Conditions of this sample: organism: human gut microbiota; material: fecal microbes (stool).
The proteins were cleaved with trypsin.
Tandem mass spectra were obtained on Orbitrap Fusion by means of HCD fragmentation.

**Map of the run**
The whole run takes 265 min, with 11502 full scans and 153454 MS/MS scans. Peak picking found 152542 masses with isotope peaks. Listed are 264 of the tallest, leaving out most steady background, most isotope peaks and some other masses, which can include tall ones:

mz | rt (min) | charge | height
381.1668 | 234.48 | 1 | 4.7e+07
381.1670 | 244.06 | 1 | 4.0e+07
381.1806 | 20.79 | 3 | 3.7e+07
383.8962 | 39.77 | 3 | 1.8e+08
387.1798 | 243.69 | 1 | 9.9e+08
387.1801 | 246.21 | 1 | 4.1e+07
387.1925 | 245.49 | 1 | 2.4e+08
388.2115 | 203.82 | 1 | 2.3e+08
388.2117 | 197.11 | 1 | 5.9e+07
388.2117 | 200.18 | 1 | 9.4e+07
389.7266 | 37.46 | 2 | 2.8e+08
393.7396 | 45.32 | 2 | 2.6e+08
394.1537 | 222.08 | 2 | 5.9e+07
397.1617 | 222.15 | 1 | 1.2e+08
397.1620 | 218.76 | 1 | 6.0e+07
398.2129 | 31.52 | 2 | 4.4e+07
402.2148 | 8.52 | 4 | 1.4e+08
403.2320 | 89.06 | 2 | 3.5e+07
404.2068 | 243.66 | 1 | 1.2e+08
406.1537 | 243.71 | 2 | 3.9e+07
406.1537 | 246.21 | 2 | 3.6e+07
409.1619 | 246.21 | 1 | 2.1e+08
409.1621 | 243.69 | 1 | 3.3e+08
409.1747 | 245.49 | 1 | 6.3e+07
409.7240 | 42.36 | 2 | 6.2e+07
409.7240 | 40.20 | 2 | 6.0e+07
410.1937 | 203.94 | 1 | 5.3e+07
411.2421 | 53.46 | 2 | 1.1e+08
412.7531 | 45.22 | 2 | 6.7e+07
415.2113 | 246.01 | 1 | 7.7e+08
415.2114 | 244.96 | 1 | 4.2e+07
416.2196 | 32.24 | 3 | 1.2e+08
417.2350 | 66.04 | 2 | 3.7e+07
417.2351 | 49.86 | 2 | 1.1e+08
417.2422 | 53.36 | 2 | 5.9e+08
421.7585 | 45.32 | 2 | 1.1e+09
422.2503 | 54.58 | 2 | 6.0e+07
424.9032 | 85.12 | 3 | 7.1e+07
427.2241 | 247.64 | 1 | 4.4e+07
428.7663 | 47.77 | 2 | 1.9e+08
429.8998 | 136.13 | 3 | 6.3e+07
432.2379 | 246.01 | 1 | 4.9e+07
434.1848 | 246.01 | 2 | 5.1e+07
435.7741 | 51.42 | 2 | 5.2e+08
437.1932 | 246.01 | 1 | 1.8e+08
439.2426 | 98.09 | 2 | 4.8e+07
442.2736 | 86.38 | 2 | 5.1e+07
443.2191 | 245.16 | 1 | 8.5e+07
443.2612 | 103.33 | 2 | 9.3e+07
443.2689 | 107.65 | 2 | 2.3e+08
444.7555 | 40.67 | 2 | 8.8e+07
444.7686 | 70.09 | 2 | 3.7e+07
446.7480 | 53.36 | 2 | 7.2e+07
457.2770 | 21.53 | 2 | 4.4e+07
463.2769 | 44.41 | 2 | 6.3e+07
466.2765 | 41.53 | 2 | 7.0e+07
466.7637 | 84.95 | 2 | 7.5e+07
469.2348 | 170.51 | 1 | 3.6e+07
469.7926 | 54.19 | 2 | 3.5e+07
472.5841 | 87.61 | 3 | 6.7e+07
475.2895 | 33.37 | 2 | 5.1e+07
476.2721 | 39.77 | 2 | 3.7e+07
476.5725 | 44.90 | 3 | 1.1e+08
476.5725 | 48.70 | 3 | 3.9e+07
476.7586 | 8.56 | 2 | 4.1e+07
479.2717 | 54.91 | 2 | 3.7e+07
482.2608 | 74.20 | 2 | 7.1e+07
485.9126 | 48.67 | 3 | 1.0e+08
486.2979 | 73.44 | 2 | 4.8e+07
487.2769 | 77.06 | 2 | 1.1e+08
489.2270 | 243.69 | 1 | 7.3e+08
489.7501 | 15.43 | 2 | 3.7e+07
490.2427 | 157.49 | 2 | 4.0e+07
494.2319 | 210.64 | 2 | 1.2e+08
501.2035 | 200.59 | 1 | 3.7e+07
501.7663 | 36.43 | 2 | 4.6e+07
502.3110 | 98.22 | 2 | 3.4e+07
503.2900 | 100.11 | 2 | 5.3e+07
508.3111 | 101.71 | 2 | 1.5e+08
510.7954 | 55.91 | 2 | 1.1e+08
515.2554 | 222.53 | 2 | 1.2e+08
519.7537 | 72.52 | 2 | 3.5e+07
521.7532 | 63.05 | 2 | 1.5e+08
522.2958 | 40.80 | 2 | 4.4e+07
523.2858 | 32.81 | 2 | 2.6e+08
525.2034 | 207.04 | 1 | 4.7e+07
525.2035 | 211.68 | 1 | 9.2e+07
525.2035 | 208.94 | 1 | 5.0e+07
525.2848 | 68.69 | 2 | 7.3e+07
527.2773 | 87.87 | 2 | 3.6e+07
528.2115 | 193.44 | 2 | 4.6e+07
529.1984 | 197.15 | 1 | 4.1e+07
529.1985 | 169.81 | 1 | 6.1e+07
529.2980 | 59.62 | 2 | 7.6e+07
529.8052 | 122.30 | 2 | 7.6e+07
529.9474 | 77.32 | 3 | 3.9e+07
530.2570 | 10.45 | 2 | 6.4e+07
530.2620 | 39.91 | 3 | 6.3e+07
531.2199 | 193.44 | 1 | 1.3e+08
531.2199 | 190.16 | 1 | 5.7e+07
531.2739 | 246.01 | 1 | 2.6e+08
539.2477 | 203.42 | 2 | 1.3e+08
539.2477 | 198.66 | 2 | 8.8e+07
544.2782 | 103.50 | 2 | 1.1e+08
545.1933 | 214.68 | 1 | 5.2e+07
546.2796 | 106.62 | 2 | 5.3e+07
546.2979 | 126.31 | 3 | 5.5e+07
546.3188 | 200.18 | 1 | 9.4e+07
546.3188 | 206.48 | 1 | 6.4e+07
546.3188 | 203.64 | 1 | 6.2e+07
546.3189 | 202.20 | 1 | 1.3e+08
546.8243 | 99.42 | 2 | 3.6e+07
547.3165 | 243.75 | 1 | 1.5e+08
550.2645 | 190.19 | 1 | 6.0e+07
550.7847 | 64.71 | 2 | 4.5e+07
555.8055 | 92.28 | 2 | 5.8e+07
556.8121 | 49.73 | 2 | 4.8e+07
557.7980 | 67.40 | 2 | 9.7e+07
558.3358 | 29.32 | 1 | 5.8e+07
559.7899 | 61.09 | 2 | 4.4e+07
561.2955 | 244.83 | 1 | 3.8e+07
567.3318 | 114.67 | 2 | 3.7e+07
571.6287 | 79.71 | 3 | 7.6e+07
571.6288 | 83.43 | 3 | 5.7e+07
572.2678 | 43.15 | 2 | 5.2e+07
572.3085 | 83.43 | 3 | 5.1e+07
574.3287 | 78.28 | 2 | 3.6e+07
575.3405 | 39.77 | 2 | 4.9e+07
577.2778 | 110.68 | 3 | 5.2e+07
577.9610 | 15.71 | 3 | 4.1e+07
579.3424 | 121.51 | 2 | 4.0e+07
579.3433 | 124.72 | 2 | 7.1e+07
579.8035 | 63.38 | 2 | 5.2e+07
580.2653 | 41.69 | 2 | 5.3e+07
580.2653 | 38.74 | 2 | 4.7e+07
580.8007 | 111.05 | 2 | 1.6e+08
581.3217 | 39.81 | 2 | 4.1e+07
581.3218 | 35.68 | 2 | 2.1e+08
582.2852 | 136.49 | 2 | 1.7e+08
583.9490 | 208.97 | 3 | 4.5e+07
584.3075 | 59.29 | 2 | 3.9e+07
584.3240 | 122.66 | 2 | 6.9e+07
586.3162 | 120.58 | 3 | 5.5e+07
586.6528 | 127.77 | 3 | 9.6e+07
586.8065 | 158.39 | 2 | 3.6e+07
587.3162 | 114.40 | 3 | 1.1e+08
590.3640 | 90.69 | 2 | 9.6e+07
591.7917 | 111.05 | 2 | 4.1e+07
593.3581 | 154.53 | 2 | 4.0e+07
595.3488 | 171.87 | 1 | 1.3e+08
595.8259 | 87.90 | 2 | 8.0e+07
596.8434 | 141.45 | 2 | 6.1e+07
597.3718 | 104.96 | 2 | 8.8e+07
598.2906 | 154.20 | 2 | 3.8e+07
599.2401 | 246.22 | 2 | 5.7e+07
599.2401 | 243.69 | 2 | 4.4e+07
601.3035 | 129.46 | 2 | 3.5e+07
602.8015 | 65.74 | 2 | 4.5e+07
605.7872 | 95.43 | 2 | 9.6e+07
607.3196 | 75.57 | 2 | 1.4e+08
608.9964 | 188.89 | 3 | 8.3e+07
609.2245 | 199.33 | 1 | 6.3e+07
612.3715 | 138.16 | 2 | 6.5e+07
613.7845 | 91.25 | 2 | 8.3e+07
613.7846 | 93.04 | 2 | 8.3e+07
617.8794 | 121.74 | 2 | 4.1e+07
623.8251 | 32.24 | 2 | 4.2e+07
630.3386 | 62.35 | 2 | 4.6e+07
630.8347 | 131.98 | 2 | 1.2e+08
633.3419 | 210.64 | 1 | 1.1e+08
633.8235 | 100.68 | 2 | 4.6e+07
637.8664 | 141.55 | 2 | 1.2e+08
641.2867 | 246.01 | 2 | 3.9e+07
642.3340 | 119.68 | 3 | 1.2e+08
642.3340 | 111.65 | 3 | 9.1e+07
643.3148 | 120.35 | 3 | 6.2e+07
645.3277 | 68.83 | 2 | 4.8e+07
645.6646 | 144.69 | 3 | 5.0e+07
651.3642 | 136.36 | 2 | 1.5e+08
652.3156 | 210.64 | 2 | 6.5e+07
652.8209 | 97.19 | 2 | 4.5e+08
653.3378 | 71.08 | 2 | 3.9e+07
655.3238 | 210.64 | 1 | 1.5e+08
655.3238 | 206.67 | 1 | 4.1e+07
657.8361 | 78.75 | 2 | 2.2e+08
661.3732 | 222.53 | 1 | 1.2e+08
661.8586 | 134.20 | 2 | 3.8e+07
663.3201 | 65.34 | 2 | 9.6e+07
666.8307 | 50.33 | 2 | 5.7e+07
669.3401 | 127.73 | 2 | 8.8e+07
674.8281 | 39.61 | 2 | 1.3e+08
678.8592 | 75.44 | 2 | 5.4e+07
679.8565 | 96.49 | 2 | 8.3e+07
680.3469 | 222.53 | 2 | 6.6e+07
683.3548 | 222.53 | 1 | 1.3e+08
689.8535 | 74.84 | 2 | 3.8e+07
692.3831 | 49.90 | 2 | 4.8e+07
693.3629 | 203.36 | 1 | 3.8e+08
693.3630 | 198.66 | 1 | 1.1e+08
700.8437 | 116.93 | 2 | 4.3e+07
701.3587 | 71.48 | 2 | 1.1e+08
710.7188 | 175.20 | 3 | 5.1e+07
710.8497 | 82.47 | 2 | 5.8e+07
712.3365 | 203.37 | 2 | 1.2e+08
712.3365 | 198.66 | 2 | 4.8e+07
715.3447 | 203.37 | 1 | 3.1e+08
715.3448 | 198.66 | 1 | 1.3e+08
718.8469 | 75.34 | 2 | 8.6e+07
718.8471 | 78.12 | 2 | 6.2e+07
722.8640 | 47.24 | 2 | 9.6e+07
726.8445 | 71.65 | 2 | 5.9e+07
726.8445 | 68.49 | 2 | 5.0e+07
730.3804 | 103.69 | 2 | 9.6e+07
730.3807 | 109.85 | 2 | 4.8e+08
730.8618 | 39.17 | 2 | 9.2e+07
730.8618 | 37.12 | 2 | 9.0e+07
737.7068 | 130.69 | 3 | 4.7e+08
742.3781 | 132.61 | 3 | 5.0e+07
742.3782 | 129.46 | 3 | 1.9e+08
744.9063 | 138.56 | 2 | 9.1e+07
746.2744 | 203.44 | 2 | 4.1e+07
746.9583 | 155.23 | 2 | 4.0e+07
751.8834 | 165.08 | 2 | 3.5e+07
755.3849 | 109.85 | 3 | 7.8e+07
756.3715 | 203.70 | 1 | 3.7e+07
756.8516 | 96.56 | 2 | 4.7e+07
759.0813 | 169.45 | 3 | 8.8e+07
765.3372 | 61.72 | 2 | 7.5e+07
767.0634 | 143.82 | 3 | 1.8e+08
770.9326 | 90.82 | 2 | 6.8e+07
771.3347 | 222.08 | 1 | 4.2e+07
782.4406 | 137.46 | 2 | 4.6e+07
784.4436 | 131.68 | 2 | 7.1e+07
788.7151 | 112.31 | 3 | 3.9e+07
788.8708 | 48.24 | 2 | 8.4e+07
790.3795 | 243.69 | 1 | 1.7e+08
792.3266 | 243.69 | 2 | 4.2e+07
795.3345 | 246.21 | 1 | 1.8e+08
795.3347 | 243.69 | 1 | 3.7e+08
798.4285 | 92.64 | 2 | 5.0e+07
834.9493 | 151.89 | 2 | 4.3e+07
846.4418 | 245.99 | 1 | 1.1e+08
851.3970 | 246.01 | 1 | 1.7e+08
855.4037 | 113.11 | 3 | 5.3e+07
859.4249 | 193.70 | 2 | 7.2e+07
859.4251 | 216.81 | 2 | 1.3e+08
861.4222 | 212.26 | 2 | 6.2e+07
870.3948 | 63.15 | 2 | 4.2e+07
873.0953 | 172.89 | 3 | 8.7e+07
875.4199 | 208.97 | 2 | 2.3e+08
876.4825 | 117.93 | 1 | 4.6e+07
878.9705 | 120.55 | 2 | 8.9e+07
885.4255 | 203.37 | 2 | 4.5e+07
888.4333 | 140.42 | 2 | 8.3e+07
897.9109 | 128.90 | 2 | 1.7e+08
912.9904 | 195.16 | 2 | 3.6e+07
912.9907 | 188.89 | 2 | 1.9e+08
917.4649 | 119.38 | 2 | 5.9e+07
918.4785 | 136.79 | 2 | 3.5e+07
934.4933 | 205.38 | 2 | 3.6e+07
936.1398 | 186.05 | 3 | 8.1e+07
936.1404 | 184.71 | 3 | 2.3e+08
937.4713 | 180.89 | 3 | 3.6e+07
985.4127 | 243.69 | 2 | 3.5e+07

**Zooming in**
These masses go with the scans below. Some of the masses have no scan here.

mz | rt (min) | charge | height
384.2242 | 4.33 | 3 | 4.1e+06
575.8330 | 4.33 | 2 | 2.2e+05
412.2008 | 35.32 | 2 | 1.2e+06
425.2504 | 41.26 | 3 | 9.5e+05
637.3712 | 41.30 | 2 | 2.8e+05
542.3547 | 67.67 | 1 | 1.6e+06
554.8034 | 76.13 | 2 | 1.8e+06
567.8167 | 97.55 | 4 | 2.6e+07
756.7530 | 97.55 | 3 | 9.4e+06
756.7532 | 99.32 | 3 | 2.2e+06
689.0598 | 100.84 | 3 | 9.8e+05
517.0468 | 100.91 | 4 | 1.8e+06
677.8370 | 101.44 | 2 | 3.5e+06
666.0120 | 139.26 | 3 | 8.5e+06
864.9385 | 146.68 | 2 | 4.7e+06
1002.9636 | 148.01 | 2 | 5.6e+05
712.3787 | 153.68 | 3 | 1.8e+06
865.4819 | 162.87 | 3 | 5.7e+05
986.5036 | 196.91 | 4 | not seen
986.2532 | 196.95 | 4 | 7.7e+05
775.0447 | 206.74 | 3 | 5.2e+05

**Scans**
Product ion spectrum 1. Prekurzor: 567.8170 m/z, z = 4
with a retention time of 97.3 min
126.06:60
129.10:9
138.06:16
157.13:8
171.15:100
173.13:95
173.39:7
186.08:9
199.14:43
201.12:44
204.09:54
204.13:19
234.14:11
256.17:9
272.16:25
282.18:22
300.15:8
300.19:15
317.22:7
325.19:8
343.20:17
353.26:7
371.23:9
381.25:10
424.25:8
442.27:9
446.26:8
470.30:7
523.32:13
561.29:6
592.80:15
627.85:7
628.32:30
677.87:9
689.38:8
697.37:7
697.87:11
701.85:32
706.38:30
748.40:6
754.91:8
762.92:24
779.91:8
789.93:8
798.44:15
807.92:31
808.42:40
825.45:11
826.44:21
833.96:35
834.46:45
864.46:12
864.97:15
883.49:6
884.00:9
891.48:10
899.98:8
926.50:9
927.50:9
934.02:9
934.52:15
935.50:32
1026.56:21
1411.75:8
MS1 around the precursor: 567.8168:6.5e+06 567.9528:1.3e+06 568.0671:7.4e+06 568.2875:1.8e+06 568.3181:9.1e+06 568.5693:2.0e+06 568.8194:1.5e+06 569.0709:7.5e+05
Peak identities: no ion series assigned
Sequence: no reliable match

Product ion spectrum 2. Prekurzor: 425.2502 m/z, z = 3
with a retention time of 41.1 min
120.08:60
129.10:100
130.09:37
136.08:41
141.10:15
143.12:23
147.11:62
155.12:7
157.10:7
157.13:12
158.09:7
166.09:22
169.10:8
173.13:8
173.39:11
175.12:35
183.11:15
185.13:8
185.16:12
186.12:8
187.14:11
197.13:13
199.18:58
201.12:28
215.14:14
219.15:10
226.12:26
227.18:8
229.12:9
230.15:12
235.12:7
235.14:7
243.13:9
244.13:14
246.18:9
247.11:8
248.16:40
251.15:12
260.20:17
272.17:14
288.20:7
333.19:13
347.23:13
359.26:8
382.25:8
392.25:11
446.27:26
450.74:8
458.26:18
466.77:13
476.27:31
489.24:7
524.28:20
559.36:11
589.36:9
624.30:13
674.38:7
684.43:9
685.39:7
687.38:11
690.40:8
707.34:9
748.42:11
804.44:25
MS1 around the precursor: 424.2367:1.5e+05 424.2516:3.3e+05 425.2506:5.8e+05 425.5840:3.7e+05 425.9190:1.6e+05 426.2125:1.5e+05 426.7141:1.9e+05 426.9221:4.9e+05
Peak identities:
  147.11 y1 +K
  248.16 y2 +T
  347.23 y3 +V
  476.27 y4 +E
  589.36 y5 +I
  690.40 y6 +T
  804.44 y7 +N
  466.77 y8²⁺ +K
  524.28 y9²⁺ +D
  227.18 b2 +LI
  685.39 b6
  129.10 y1-H2O
  130.09 y1-NH3
  230.15 y2-H2O
  458.26 y4-H2O
  199.18 a2
Sequence: LIDKNTIEVTK
How sure: 0.99

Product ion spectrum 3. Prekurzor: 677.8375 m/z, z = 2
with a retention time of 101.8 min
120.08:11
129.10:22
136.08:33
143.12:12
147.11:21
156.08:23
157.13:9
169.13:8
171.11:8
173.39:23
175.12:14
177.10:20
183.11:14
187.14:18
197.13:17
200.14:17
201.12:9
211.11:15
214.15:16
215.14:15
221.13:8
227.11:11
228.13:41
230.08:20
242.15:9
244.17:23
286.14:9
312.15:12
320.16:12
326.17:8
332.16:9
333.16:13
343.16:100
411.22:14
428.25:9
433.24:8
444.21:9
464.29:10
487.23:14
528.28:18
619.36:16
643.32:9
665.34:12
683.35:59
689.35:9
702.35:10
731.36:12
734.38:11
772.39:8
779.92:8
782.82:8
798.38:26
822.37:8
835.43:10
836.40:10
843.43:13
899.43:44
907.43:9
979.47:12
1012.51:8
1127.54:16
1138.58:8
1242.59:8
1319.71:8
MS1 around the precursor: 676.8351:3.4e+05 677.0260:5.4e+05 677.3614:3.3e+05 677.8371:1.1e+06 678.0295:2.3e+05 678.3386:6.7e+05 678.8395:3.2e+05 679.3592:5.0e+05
Peak identities:
  156.08 y1 +H
  227.11 y2 +A
  487.23 y4 +M[Oxidation]L
  683.35 y6 +PV
  798.38 y7 +D
  899.43 y8 +T
  1012.51 y9 +L
  1127.54 y10 +D
  228.13 b2 +IN
  343.16 b3 +D
  619.36 y6-CH4SO
  734.38 y7-CH4SO
  835.43 y8-CH4SO
  211.11 b2-NH3
  200.14 a2
  312.15 int DPV
  332.16 int M[Oxidation]LA
  444.21 int NDLT
  528.28 int PVM[Oxidation]LA
Sequence: INDLTDPVM[Oxidation]LAH
How sure: 0.99

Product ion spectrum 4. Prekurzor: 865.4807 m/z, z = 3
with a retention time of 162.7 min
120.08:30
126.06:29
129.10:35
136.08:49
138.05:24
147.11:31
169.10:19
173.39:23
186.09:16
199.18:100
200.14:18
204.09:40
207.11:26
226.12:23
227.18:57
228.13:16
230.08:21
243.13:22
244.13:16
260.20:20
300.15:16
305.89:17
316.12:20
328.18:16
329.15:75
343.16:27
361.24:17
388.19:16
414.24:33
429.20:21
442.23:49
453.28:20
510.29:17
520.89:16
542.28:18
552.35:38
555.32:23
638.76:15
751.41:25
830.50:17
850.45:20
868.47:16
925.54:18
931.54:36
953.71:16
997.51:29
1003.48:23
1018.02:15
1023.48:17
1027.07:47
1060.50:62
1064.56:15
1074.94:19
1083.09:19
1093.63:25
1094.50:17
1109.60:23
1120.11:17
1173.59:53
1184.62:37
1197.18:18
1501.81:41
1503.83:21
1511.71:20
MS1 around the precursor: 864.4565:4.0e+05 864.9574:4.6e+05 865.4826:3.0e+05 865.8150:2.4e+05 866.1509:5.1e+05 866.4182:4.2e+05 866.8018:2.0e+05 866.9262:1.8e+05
Peak identities:
  147.11 y1 +K
  260.20 y2 +L
  361.24 y3 +T
  830.50 y8
  931.54 y9 +T
  1501.81 y13
  751.41 y13²⁺
  1027.07 y18²⁺
  1120.11 y20²⁺ +GE
  1184.62 y21²⁺ +E
  227.18 b2 +II
  542.28 b5 +EGE
  1093.63 b10
  129.10 y1-H2O
  1083.09 y19-NH3²⁺
  199.18 a2
  300.15 int IEG
  316.12 int EGE
  429.20 int IEGE
  453.28 int PNLK
  552.35 int PNLKV
Sequence: IIEGEPNLKVPGN[HexNAc]VTAVLGETLK
How sure: 0.35

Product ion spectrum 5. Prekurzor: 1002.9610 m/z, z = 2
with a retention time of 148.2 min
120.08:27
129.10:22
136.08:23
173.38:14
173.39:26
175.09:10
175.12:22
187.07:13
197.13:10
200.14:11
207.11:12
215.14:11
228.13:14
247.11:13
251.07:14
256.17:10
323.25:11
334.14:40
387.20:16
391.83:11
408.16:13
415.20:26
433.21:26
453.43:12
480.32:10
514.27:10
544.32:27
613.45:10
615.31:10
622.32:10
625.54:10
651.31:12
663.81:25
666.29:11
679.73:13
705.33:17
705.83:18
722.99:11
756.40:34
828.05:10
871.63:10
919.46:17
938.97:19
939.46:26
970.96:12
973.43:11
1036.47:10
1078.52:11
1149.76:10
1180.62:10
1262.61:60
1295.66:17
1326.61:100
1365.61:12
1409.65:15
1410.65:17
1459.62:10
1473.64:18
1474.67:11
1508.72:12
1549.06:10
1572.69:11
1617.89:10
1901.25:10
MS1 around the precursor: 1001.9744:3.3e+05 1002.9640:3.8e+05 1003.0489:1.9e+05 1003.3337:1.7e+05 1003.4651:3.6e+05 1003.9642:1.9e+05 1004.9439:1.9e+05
Peak identities:
  175.12 y1 +R
  544.32 y5
  756.40 y7 +PD
  919.46 y8 +Y
  1326.61 y11 +PYM[Oxidation]
  663.81 y11²⁺
  1473.64 y12 +M[Oxidation]
  187.07 b2 +EG
  334.14 b3 +F
  433.21 b4 +V
  1262.61 y11-CH4SO
  1409.65 y12-CH4SO
  1508.72 y13-CH4SO
  415.20 b4-H2O
  514.27 b5-H2O
  615.31 b6-CH4SO
  970.96 p-CH4SO²⁺
  408.16 int M[Oxidation]PY
  120.08 imm F
  136.08 imm Y
  1410.65 y12-CH4SO isotope
Sequence: EGFVVM[Oxidation]PYM[Oxidation]YPDLNAAR
How sure: 0.99

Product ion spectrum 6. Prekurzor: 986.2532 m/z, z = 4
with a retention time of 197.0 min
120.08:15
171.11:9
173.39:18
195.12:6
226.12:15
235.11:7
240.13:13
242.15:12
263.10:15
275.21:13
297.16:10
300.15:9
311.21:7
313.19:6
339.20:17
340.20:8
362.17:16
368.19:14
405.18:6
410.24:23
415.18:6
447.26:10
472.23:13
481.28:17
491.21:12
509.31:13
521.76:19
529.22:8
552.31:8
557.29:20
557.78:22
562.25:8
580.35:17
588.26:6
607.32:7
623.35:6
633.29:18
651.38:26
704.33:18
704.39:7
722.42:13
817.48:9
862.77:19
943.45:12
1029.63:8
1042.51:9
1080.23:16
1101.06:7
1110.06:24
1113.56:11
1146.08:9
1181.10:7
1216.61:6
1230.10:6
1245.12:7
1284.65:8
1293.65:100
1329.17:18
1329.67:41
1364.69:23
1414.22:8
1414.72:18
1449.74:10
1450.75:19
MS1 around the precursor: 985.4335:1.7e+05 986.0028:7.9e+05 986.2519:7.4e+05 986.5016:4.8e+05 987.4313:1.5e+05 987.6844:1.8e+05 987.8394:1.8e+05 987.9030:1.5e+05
Peak identities:
  275.21 y2 +KK
  447.26 y4 +GD
  704.39 y7 +SAV
  817.48 y8 +L
  1029.63 y10 +VI
  1110.06 y20²⁺
  1181.10 y22²⁺ +AA
  1216.61 y23²⁺ +A
  1245.12 y24²⁺ +G
  1450.75 y29²⁺
  1080.23 y33³⁺
  263.10 b2 +FD
  362.17 b3 +V
  491.21 b4 +E
  562.25 b5 +A
  633.29 b6 +A
  704.33 b7 +A
  1042.51 b11
  1101.06 y20-H2O²⁺
  235.11 a2
  240.13 int AAP
  242.15 int VAA
  300.15 int VEA
  313.19 int AAVA
  339.20 int AAPV
  415.18 int DVEA
  509.31 int PVAAVA
  120.08 imm F
Sequence: FDVEAAAPVAAVAAVAGAAAPAEEEKDEFDVILSAVGDKK
How sure: 0.90

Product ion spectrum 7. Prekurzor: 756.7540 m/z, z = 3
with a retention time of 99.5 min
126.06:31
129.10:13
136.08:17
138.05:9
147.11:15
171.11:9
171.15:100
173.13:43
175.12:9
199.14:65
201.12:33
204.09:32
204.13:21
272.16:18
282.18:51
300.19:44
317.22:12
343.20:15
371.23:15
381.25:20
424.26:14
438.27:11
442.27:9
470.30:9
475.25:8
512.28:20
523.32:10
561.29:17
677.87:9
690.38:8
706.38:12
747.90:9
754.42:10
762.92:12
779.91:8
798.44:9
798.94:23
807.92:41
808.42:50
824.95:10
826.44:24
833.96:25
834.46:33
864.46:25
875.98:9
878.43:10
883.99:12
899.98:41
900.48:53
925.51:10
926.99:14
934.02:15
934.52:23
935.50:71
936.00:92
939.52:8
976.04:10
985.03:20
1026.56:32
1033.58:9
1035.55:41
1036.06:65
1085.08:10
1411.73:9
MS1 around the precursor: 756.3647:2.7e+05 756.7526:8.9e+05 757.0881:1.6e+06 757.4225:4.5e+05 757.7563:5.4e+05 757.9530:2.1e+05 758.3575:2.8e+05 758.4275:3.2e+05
Peak identities: no ion series assigned
Sequence: unidentified

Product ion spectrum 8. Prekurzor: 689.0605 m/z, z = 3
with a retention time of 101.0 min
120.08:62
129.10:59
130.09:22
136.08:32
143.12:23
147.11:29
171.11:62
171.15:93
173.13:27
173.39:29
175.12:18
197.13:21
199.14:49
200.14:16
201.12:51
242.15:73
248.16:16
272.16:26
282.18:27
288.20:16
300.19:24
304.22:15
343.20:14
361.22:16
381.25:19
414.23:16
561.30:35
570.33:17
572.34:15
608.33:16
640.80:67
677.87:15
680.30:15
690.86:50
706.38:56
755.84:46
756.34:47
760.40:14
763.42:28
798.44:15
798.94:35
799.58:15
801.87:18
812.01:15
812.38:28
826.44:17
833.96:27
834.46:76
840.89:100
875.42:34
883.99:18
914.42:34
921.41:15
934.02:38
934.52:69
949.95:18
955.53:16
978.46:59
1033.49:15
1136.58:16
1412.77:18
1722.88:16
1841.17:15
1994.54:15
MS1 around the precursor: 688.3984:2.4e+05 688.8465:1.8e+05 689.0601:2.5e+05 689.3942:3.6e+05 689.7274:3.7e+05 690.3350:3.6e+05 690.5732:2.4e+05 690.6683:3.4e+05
Peak identities:
  147.11 y1 +K
  826.44 y7
  570.33 y10²⁺ +ISI
  677.87 y12²⁺ +TN
  706.38 y13²⁺ +G
  798.44 y15²⁺ +AL
  833.96 y16²⁺ +A
  934.02 y18²⁺ +TV
  199.14 b2 +VV
  300.19 b3 +T
  129.10 y1-H2O
  130.09 y1-NH3
  282.18 b3-H2O
  381.25 b4-H2O
  171.15 a2
  242.15 int VAA
  272.16 int TVA
  343.20 int TVAA
  934.52 y18²⁺ isotope
Sequence: VVTVAALGTNISIHKDEIGK
How sure: 0.99

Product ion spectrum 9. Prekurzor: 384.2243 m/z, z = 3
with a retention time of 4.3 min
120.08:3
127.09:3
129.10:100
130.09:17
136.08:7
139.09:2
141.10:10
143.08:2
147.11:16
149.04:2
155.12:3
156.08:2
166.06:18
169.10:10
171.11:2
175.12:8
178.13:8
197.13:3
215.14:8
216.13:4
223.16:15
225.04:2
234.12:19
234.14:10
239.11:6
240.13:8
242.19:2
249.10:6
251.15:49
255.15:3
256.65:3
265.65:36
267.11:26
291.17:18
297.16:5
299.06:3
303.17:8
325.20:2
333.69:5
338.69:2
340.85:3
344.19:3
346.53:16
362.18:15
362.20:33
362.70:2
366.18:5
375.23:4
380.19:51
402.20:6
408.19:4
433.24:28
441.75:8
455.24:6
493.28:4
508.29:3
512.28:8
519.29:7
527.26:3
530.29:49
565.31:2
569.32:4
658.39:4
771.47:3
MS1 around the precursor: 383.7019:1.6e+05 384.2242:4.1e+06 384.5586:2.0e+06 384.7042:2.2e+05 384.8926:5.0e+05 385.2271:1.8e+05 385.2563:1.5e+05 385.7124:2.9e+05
Peak identities:
  147.11 y1 +K
  234.14 y2 +S
  291.17 y3 +G
  362.20 y4 +A
  433.24 y5 +A
  530.29 y6 +P
  265.65 y6²⁺
  658.39 y7 +K
  771.47 y8 +L
  519.29 y10²⁺ +HE
  346.53 y10³⁺
  251.15 b2 +LH
  380.19 b3 +E
  493.28 b4 +L
  129.10 y1-H2O
  130.09 y1-NH3
  216.13 y2-H2O
  344.19 y4-H2O
  512.28 y6-H2O
  441.75 y9-H2O²⁺
  362.18 b3-H2O
  223.16 a2
  141.10 int PA-CO
  143.08 int AA
  169.10 int PA
  239.11 int HE-CO
  240.13 int PAA
  242.19 int LK
  249.10 int HE-H2O
  267.11 int HE
  297.16 int PAAG
  508.29 int HELK
Sequence: LHELKPAAGSK
How sure: 0.99

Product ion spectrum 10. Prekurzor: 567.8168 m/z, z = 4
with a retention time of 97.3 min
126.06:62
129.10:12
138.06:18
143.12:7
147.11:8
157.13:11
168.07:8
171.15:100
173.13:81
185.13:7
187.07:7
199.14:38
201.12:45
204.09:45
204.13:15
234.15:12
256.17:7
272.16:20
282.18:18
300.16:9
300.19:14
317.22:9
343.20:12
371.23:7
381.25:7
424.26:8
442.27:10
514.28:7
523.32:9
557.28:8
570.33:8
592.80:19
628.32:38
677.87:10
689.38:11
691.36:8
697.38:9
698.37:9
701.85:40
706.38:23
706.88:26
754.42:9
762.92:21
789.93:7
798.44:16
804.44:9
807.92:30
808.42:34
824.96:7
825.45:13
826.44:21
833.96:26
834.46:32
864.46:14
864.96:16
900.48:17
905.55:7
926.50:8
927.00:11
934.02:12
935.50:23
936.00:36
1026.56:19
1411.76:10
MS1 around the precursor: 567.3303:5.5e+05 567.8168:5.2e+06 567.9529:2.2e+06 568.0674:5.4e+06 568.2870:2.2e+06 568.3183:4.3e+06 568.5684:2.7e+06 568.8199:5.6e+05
Peak identities: no ion series assigned
Sequence: unassigned

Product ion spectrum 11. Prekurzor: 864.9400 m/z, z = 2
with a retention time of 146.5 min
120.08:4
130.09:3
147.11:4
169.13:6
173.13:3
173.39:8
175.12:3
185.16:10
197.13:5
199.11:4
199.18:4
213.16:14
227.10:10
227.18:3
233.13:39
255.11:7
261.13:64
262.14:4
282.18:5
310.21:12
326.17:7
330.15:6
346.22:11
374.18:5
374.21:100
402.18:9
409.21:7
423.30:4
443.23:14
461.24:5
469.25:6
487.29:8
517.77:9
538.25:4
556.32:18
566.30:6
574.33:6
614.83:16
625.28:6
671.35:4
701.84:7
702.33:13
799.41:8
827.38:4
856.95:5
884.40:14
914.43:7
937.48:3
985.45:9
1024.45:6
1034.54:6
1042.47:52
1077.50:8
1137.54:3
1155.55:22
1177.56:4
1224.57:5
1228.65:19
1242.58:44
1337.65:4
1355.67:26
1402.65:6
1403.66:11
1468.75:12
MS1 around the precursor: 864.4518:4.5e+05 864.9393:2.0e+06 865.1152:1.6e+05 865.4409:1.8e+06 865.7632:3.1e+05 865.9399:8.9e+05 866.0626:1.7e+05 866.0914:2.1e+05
Peak identities:
  147.11 y1 +K
  262.14 y2 +D
  409.21 y3 +F
  538.25 y4 +E
  625.28 y5 +S
  827.38 y7 +TT
  884.40 y8 +G
  985.45 y9 +T
  1042.47 y10 +G
  1155.55 y11 +L
  1242.58 y12 +S
  1355.67 y13 +L
  1468.75 y14 +L
  261.13 b2 +M[Oxidation]L
  374.21 b3 +L
  487.29 b4 +L
  574.33 b5 +S
  130.09 y1-NH3
  1024.45 y10-H2O
  1137.54 y11-H2O
  1224.57 y12-H2O
  1337.65 y13-H2O
  197.13 b2-CH4SO
  310.21 b3-CH4SO
  556.32 b5-H2O
  233.13 a2
  346.22 a3
  199.18 int LL-CO
  227.18 int LL
  120.08 imm F
Sequence: M[Oxidation]LLLSLGTGTTSEFDK
How sure: 0.99
Probably co-isolated: LVLPEVYDQDGNPLR/2 at m/z 864.45, with y1 175.12, b2 213.16, b4 423.30, y6 671.35, y7 799.41, y8 914.43, y9 1077.50, y12 1402.65

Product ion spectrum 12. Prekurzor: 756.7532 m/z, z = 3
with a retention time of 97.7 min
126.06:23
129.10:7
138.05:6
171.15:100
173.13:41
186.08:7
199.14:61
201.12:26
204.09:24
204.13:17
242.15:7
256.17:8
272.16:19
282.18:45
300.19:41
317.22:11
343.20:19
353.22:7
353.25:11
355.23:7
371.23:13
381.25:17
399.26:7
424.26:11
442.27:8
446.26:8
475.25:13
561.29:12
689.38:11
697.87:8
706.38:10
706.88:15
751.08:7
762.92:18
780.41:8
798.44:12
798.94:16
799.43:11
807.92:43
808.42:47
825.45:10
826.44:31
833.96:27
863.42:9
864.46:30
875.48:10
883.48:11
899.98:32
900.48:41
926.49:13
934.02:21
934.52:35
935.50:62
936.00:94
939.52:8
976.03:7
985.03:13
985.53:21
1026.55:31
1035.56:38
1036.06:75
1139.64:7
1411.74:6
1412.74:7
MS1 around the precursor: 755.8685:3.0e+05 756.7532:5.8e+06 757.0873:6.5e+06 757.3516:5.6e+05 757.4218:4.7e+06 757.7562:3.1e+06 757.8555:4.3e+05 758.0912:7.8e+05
Against scan 8, this peptide measures about 203.08 Da heavier. The peaks in common include that scan's b2, b3 and y7. Shifted by that mass, divided by the ion's charge: that scan's y13²⁺ to 807.92, y15²⁺ to 899.98, y16²⁺ to 935.50, y18²⁺ to 1035.56.
Peak identities:
  204.13 y2 +GK
  317.22 y3 +I
  446.26 y4 +E
  561.29 y5 +D
  689.38 y6 +K
  826.44 y7 +H
  939.52 y8 +I
  1026.55 y9 +S
  1139.64 y10 +I
  807.92 y13²⁺ +GTN[HexNAc]
  864.46 y14²⁺ +L
  899.98 y15²⁺ +A
  935.50 y16²⁺ +A
  985.03 y17²⁺ +V
  1035.56 y18²⁺ +T
  199.14 b2 +VV
  300.19 b3 +T
  399.26 b4 +V
  129.10 y1-H2O
  926.49 y16-H2O²⁺
  976.03 y17-H2O²⁺
  282.18 b3-H2O
  381.25 b4-H2O
  171.15 a2
  751.08 p-NH3³⁺
  173.13 int VT-CO
  201.12 int VT
  242.15 int VAA
  256.17 int AAL
  272.16 int TVA
  343.20 int TVAA
  355.23 int VAAL
  371.23 int VTVA
  808.42 y13²⁺ isotope
  900.48 y15²⁺ isotope
  936.00 y16²⁺ isotope
  985.53 y17²⁺ isotope
  1036.06 y18²⁺ isotope
Sequence: VVTVAALGTN[HexNAc]ISIHKDEIGK
How sure: 0.70
Not ruled out: VVTVAALGT[HexNAc]NISIHKDEIGK, probability 0.15

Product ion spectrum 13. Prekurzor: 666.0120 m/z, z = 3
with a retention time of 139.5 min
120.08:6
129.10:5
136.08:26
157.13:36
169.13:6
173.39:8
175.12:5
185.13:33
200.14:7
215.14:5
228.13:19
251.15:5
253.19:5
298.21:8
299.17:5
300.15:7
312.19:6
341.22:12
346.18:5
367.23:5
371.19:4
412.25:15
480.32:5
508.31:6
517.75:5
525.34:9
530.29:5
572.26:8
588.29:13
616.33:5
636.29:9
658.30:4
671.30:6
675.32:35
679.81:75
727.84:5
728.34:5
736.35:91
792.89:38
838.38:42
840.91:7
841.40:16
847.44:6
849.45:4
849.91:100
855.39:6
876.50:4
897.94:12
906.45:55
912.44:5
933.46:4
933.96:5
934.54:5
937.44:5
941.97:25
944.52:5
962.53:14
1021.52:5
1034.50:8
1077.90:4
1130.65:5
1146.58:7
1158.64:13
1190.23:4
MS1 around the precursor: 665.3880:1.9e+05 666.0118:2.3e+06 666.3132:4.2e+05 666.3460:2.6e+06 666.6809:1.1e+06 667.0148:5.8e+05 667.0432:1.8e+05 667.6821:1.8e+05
Peak identities:
  175.12 y1 +R
  679.81 y10²⁺
  736.35 y11²⁺ +L
  792.89 y12²⁺ +L
  412.25 b5
  525.34 b6 +L
  671.30 y10-NH3²⁺
  727.84 y11-NH3²⁺
  341.22 int GLLG
  728.34 y11-NH3²⁺ isotope
Sequence: AGLLGLLEEM[Oxidation]RDERLSR and a sodium ion in place of a proton (+21.982 Da), position not fixed by the fragments
How sure: 0.30
Not ruled out: ALGLGLLEEM[Oxidation]RDERLSR + a sodium ion in place of a proton (+21.982 Da) (site open), probability 0.10

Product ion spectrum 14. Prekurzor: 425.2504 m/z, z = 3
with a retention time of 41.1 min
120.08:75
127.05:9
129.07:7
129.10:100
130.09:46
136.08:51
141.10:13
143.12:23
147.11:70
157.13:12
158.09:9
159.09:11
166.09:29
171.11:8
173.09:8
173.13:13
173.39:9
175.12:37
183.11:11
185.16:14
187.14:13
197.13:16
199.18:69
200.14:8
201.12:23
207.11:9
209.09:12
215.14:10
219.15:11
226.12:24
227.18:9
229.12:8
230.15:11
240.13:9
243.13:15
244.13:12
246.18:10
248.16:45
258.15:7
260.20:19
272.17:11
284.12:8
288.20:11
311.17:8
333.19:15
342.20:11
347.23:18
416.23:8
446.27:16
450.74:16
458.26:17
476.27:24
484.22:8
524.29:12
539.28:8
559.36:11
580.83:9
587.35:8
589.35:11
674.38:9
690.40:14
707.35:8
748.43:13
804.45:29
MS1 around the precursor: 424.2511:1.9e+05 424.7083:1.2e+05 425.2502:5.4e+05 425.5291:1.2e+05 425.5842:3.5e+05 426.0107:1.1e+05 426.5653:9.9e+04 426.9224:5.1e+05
Same precursor as scan 2 and at about the same time. The peaks in common include that scan's y1, y2, y3, y4, y5, y6, y7 and y9²⁺.
Peak identities:
  147.11 y1 +K
  248.16 y2 +T
  347.23 y3 +V
  476.27 y4 +E
  589.35 y5 +I
  690.40 y6 +T
  804.45 y7 +N
  524.29 y9²⁺ +DK
  580.83 y10²⁺ +I
  227.18 b2 +LI
  342.20 b3 +D
  129.10 y1-H2O
  130.09 y1-NH3
  230.15 y2-H2O
  458.26 y4-H2O
  199.18 a2
Sequence: LIDKNTIEVTK
How sure: 0.99

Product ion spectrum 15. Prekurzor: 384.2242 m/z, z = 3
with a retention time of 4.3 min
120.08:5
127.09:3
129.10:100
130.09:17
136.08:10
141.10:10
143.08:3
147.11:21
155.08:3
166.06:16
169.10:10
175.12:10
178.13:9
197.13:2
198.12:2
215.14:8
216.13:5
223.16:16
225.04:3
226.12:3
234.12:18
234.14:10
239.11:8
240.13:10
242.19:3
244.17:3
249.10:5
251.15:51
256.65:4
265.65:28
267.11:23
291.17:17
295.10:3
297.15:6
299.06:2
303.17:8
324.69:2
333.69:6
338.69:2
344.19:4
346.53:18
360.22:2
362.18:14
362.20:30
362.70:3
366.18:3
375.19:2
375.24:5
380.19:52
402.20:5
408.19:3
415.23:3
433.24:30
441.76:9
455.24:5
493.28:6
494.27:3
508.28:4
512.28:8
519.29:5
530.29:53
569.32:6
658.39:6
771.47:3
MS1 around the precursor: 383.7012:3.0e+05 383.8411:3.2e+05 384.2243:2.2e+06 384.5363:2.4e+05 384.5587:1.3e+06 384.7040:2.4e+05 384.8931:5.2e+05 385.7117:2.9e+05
Same precursor as scan 9 and at about the same time. Shared peaks include that scan's y4, y5, y6, y6²⁺, y7, y8, y10²⁺ and y10³⁺.
Peak identities:
  147.11 y1 +K
  234.14 y2 +S
  291.17 y3 +G
  362.20 y4 +A
  433.24 y5 +A
  530.29 y6 +P
  265.65 y6²⁺
  658.39 y7 +K
  771.47 y8 +L
  519.29 y10²⁺ +HE
  346.53 y10³⁺
  251.15 b2 +LH
  380.19 b3 +E
  493.28 b4 +L
  129.10 y1-H2O
  130.09 y1-NH3
  216.13 y2-H2O
  344.19 y4-H2O
  415.23 y5-H2O
  512.28 y6-H2O
  441.76 y9-H2O²⁺
  362.18 b3-H2O
  223.16 a2
  141.10 int PA-CO
  143.08 int AA
  169.10 int PA
  239.11 int HE-CO
  240.13 int PAA
  242.19 int LK
  249.10 int HE-H2O
  267.11 int HE
  297.15 int PAAG
  508.28 int HELK
Sequence: LHELKPAAGSK
How sure: 0.99

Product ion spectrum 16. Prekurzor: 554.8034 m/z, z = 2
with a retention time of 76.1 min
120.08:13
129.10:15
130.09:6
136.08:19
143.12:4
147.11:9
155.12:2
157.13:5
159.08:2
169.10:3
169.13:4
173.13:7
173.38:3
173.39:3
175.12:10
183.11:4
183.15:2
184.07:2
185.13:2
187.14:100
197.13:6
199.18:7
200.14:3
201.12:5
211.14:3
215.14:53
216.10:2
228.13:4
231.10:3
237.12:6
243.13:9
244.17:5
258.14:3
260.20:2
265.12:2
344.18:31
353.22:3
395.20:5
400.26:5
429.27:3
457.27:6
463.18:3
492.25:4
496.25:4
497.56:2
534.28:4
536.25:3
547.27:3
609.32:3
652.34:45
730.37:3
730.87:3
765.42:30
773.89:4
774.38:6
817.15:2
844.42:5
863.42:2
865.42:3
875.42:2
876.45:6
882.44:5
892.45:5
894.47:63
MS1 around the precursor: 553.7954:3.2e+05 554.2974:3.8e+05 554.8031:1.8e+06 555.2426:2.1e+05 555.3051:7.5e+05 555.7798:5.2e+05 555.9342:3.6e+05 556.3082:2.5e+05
Peak identities:
  175.12 y1 +R
  395.20 y3 +GY
  496.25 y4 +T
  652.34 y6 +VG
  765.42 y7 +I
  894.47 y8 +E
  215.14 b2 +TL
  344.18 b3 +E
  457.27 b4 +I
  536.25 y5-NH3
  876.45 y8-H2O
  197.13 b2-H2O
  187.14 a2
  429.27 a4
  159.08 int GT
  216.10 int GTG
  243.13 int LE
  258.14 int VGT
  136.08 imm Y
Sequence: TLEIVGTGYR
How sure: 0.99

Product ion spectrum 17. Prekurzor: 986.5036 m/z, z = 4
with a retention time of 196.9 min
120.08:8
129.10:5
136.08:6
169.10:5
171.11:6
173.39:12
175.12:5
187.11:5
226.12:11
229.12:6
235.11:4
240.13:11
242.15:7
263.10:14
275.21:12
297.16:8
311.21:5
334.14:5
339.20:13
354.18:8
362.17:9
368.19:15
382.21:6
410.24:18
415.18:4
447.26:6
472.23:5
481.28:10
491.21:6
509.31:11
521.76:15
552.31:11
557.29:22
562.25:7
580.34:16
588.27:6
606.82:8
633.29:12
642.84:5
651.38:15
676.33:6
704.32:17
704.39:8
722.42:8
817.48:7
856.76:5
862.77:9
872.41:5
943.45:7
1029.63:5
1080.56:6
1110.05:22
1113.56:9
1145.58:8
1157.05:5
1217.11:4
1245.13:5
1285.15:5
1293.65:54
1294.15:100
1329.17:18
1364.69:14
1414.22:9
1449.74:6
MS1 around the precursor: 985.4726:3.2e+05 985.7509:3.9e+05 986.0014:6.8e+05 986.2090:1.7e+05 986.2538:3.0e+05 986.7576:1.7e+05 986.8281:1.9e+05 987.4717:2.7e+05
Peak identities:
  275.21 y2 +KK
  447.26 y4 +GD
  704.39 y7 +SAV
  817.48 y8 +L
  1029.63 y10 +VI
  1110.05 y20²⁺
  1145.58 y21²⁺ +A
  1245.13 y24²⁺ +GAA
  263.10 b2 +FD
  362.17 b3 +V
  491.21 b4 +E
  562.25 b5 +A
  633.29 b6 +A
  704.32 b7 +A
  129.10 y1-H2O
  187.11 y3-NH3²⁺
  235.11 a2
  676.33 a7
  240.13 int AAP
  242.15 int VAA
  339.20 int AAPV
  415.18 int DVEA
  509.31 int PVAAVA
  120.08 imm F
Sequence: FDVEAAAPVAAVAAVAGAAAPAEEEKDEFDVILSAVGDKK picked at isotope +1
How sure: 0.90

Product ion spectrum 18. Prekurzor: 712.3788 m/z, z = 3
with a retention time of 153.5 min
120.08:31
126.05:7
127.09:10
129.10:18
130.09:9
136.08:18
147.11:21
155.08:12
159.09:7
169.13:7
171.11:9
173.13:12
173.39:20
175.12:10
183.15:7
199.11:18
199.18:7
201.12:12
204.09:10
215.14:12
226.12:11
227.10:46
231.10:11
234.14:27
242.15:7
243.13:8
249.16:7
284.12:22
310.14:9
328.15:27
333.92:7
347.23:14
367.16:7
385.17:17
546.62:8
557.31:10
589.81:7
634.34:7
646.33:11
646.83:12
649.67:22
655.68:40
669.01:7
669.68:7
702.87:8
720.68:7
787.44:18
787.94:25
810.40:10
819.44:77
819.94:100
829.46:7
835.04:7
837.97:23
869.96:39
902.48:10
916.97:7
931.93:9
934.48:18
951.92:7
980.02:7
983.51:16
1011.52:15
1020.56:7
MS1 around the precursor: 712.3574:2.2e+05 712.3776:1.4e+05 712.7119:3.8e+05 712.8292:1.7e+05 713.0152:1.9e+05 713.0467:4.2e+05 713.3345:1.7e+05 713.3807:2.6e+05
Peak identities:
  147.11 y1 +K
  234.14 y2 +S
  347.23 y3 +L
  819.44 y14²⁺
  869.96 y15²⁺ +T
  934.48 y16²⁺ +E
  655.68 y17³⁺ +P
  1011.52 y18²⁺ +G
  171.11 b2 +LG
  129.10 y1-H2O
  130.09 y1-NH3
  201.12 y4-NH3²⁺
  787.44 y14-CH4SO²⁺
  837.97 y15-CH4SO²⁺
  902.48 y16-CH4SO²⁺
  284.12 int GPE
  310.14 int PET-H2O
  328.15 int PET
  385.17 int GPET
  120.08 imm F
  136.08 imm Y
  787.94 y14-CH4SO²⁺ isotope
  819.94 y14²⁺ isotope
Sequence: LGPETPLAM[Oxidation]DRFPYLALSK
How sure: 0.35

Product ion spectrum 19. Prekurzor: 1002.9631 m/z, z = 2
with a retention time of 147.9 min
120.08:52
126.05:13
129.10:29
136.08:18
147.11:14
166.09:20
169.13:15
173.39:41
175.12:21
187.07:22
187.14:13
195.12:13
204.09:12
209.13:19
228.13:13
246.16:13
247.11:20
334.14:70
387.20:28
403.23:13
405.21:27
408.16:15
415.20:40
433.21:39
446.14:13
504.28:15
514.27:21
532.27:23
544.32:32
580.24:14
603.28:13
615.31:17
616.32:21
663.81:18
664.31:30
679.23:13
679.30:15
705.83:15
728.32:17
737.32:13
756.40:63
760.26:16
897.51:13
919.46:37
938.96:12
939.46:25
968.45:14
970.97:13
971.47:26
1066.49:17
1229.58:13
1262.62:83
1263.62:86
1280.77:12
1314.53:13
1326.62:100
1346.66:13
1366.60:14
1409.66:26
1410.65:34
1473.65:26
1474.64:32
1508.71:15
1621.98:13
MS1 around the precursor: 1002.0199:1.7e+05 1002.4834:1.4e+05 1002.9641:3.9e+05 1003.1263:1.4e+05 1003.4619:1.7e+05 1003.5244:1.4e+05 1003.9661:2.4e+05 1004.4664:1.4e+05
Same precursor as scan 5 and at about the same time. Shared peaks include that scan's b4, y1, y5, y7, y8, y11, y11²⁺ and y12.
Peak identities:
  175.12 y1 +R
  246.16 y2 +A
  544.32 y5 +LNA
  756.40 y7 +PD
  919.46 y8 +Y
  1066.49 y9 +M[Oxidation]
  1229.58 y10 +Y
  1326.62 y11 +P
  663.81 y11²⁺
  1473.65 y12 +M[Oxidation]
  737.32 y12²⁺
  187.07 b2 +EG
  334.14 b3 +F
  433.21 b4 +V
  532.27 b5 +V
  679.30 b6 +M[Oxidation]
  1262.62 y11-CH4SO
  1409.66 y12-CH4SO
  728.32 y12-H2O²⁺
  415.20 b4-H2O
  514.27 b5-H2O
  615.31 b6-CH4SO
  405.21 a4
  504.28 a5
  970.97 p-CH4SO²⁺
  228.13 int LN
  247.11 int VM[Oxidation]
  403.23 int GFVV
  408.16 int M[Oxidation]PY
  120.08 imm F
  136.08 imm Y
  971.47 p-CH4SO²⁺ isotope
  1263.62 y11-CH4SO isotope
  1410.65 y12-CH4SO isotope
  1474.64 y12 isotope
Sequence: EGFVVM[Oxidation]PYM[Oxidation]YPDLNAAR
How sure: 0.99

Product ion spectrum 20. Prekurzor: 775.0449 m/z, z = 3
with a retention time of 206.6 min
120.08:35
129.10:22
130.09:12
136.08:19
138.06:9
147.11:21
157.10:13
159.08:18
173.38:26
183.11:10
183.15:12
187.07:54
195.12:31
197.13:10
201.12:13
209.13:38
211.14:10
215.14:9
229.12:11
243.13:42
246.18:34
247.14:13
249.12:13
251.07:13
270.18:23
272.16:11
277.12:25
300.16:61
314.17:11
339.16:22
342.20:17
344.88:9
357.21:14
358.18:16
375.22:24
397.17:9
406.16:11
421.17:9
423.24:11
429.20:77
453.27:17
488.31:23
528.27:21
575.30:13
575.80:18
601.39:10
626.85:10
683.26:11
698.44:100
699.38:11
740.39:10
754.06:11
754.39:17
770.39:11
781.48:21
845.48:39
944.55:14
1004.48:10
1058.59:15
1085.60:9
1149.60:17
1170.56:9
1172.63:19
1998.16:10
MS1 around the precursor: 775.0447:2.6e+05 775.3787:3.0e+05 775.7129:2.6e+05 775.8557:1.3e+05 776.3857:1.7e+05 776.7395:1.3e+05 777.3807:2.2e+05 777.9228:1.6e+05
Peak identities:
  147.11 y1 +K
  246.18 y2 +V
  375.22 y3 +E
  488.31 y4 +L
  601.39 y5 +L
  698.44 y6 +P
  845.48 y7 +M[Oxidation]
  423.24 y7²⁺
  944.55 y8 +V
  1058.59 y9 +N
  1172.63 y10 +N
  314.17 b3 +EAL
  129.10 y1-H2O
  130.09 y1-NH3
  357.21 y3-H2O
  781.48 y7-CH4SO
  342.20 int LEV
  358.18 int M[Oxidation]PL
  406.16 int FEE
  453.27 int PLLE
  120.08 imm F
Sequence: EALEVFEEAMNNVM[Oxidation]PLLEVK picked at isotope +2
How sure: 0.45
Not ruled out: EALEVFEEAMN[Deamidated]NVM[Oxidation]PLLEVK picked at isotope +1, probability 0.45

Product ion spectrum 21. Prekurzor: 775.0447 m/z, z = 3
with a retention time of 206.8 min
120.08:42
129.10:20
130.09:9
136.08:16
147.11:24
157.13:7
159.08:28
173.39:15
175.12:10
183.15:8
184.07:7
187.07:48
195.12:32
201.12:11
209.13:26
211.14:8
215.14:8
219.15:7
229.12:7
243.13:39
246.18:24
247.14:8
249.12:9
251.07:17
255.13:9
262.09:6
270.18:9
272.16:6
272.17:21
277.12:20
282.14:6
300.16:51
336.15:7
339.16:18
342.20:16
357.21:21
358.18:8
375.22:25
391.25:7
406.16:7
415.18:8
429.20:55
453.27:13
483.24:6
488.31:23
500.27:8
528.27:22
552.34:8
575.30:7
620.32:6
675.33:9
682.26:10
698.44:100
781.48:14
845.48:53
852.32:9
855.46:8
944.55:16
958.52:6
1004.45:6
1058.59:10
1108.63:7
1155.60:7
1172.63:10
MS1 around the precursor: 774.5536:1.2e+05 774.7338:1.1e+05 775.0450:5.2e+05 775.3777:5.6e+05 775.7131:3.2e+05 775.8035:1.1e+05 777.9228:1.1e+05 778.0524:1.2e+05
Peak identities:
  147.11 y1 +K
  246.18 y2 +V
  375.22 y3 +E
  488.31 y4 +L
  698.44 y6 +PL
  845.48 y7 +M[Oxidation]
  944.55 y8 +V
  1058.59 y9 +N
  1172.63 y10 +N
  129.10 y1-H2O
  130.09 y1-NH3
  357.21 y3-H2O
  781.48 y7-CH4SO
  1108.63 y10-CH4SO
  1155.60 y10-NH3
  342.20 int LEV
  358.18 int M[Oxidation]PL
  406.16 int FEE
  453.27 int PLLE
  552.34 int PLLEV
  120.08 imm F
Sequence: EALEVFEEAMNNVM[Oxidation]PLLEVK picked at isotope +2
How sure: 0.45
Not ruled out: EALEVFEEAMN[Deamidated]NVM[Oxidation]PLLEVK picked at isotope +1, probability 0.40

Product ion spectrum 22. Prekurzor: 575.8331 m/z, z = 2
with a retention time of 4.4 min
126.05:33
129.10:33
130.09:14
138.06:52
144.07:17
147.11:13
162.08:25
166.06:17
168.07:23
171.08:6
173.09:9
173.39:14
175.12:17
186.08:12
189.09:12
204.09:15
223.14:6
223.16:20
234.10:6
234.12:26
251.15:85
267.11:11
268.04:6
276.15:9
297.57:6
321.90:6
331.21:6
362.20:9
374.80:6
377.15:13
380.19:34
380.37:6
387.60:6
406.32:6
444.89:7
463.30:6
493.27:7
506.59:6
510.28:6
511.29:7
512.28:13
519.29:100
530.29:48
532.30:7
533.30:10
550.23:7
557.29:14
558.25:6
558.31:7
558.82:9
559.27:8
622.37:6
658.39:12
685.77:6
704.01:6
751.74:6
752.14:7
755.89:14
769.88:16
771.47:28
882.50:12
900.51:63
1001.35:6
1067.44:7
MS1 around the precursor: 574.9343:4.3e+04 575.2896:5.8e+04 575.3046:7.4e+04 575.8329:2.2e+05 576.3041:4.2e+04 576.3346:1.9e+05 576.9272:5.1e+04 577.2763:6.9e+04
The same neutral mass as scan 9, in a different charge state and at about the same time. Shared peaks include that scan's b3, b4, y1, y4, y6, y7, y8 and y10²⁺.
Peak identities:
  147.11 y1 +K
  362.20 y4 +AGS
  530.29 y6 +PA
  658.39 y7 +K
  771.47 y8 +L
  900.51 y9 +E
  519.29 y10²⁺ +H
  251.15 b2 +LH
  380.19 b3 +E
  493.27 b4 +L
  129.10 y1-H2O
  130.09 y1-NH3
  512.28 y6-H2O
  882.50 y9-H2O
  510.28 y10-H2O²⁺
  223.16 a2
  267.11 int HE
Sequence: LHELKPAAGSK
How sure: 0.99

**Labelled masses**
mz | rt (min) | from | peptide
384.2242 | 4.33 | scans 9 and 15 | LHELKPAAGSK
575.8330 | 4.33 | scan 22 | LHELKPAAGSK
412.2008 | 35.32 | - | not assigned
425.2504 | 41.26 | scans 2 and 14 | LIDKNTIEVTK
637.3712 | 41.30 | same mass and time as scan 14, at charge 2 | LIDKNTIEVTK
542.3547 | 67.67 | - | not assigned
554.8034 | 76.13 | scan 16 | TLEIVGTGYR
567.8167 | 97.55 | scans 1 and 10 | not assigned
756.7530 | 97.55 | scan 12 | VVTVAALGTN[HexNAc]ISIHKDEIGK (site uncertain)
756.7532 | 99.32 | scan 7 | not assigned
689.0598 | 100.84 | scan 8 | VVTVAALGTNISIHKDEIGK
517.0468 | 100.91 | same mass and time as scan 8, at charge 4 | VVTVAALGTNISIHKDEIGK
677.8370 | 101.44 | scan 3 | INDLTDPVM[Oxidation]LAH
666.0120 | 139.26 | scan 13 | AGLLGLLEEM[Oxidation]RDERLSR with a sodium ion in place of a proton (+21.982 Da) (unlocalised) (only a guess)
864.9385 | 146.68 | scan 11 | M[Oxidation]LLLSLGTGTTSEFDK
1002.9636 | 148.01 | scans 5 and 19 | EGFVVM[Oxidation]PYM[Oxidation]YPDLNAAR
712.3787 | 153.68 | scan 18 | LGPETPLAM[Oxidation]DRFPYLALSK (only a guess)
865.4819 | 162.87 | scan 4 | IIEGEPNLKVPGN[HexNAc]VTAVLGETLK (only a guess)
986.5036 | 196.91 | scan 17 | FDVEAAAPVAAVAAVAGAAAPAEEEKDEFDVILSAVGDKK picked at isotope +1
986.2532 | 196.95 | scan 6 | FDVEAAAPVAAVAAVAGAAAPAEEEKDEFDVILSAVGDKK
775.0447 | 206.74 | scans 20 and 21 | EALEVFEEAMNNVM[Oxidation]PLLEVK picked at isotope +2 (uncertain)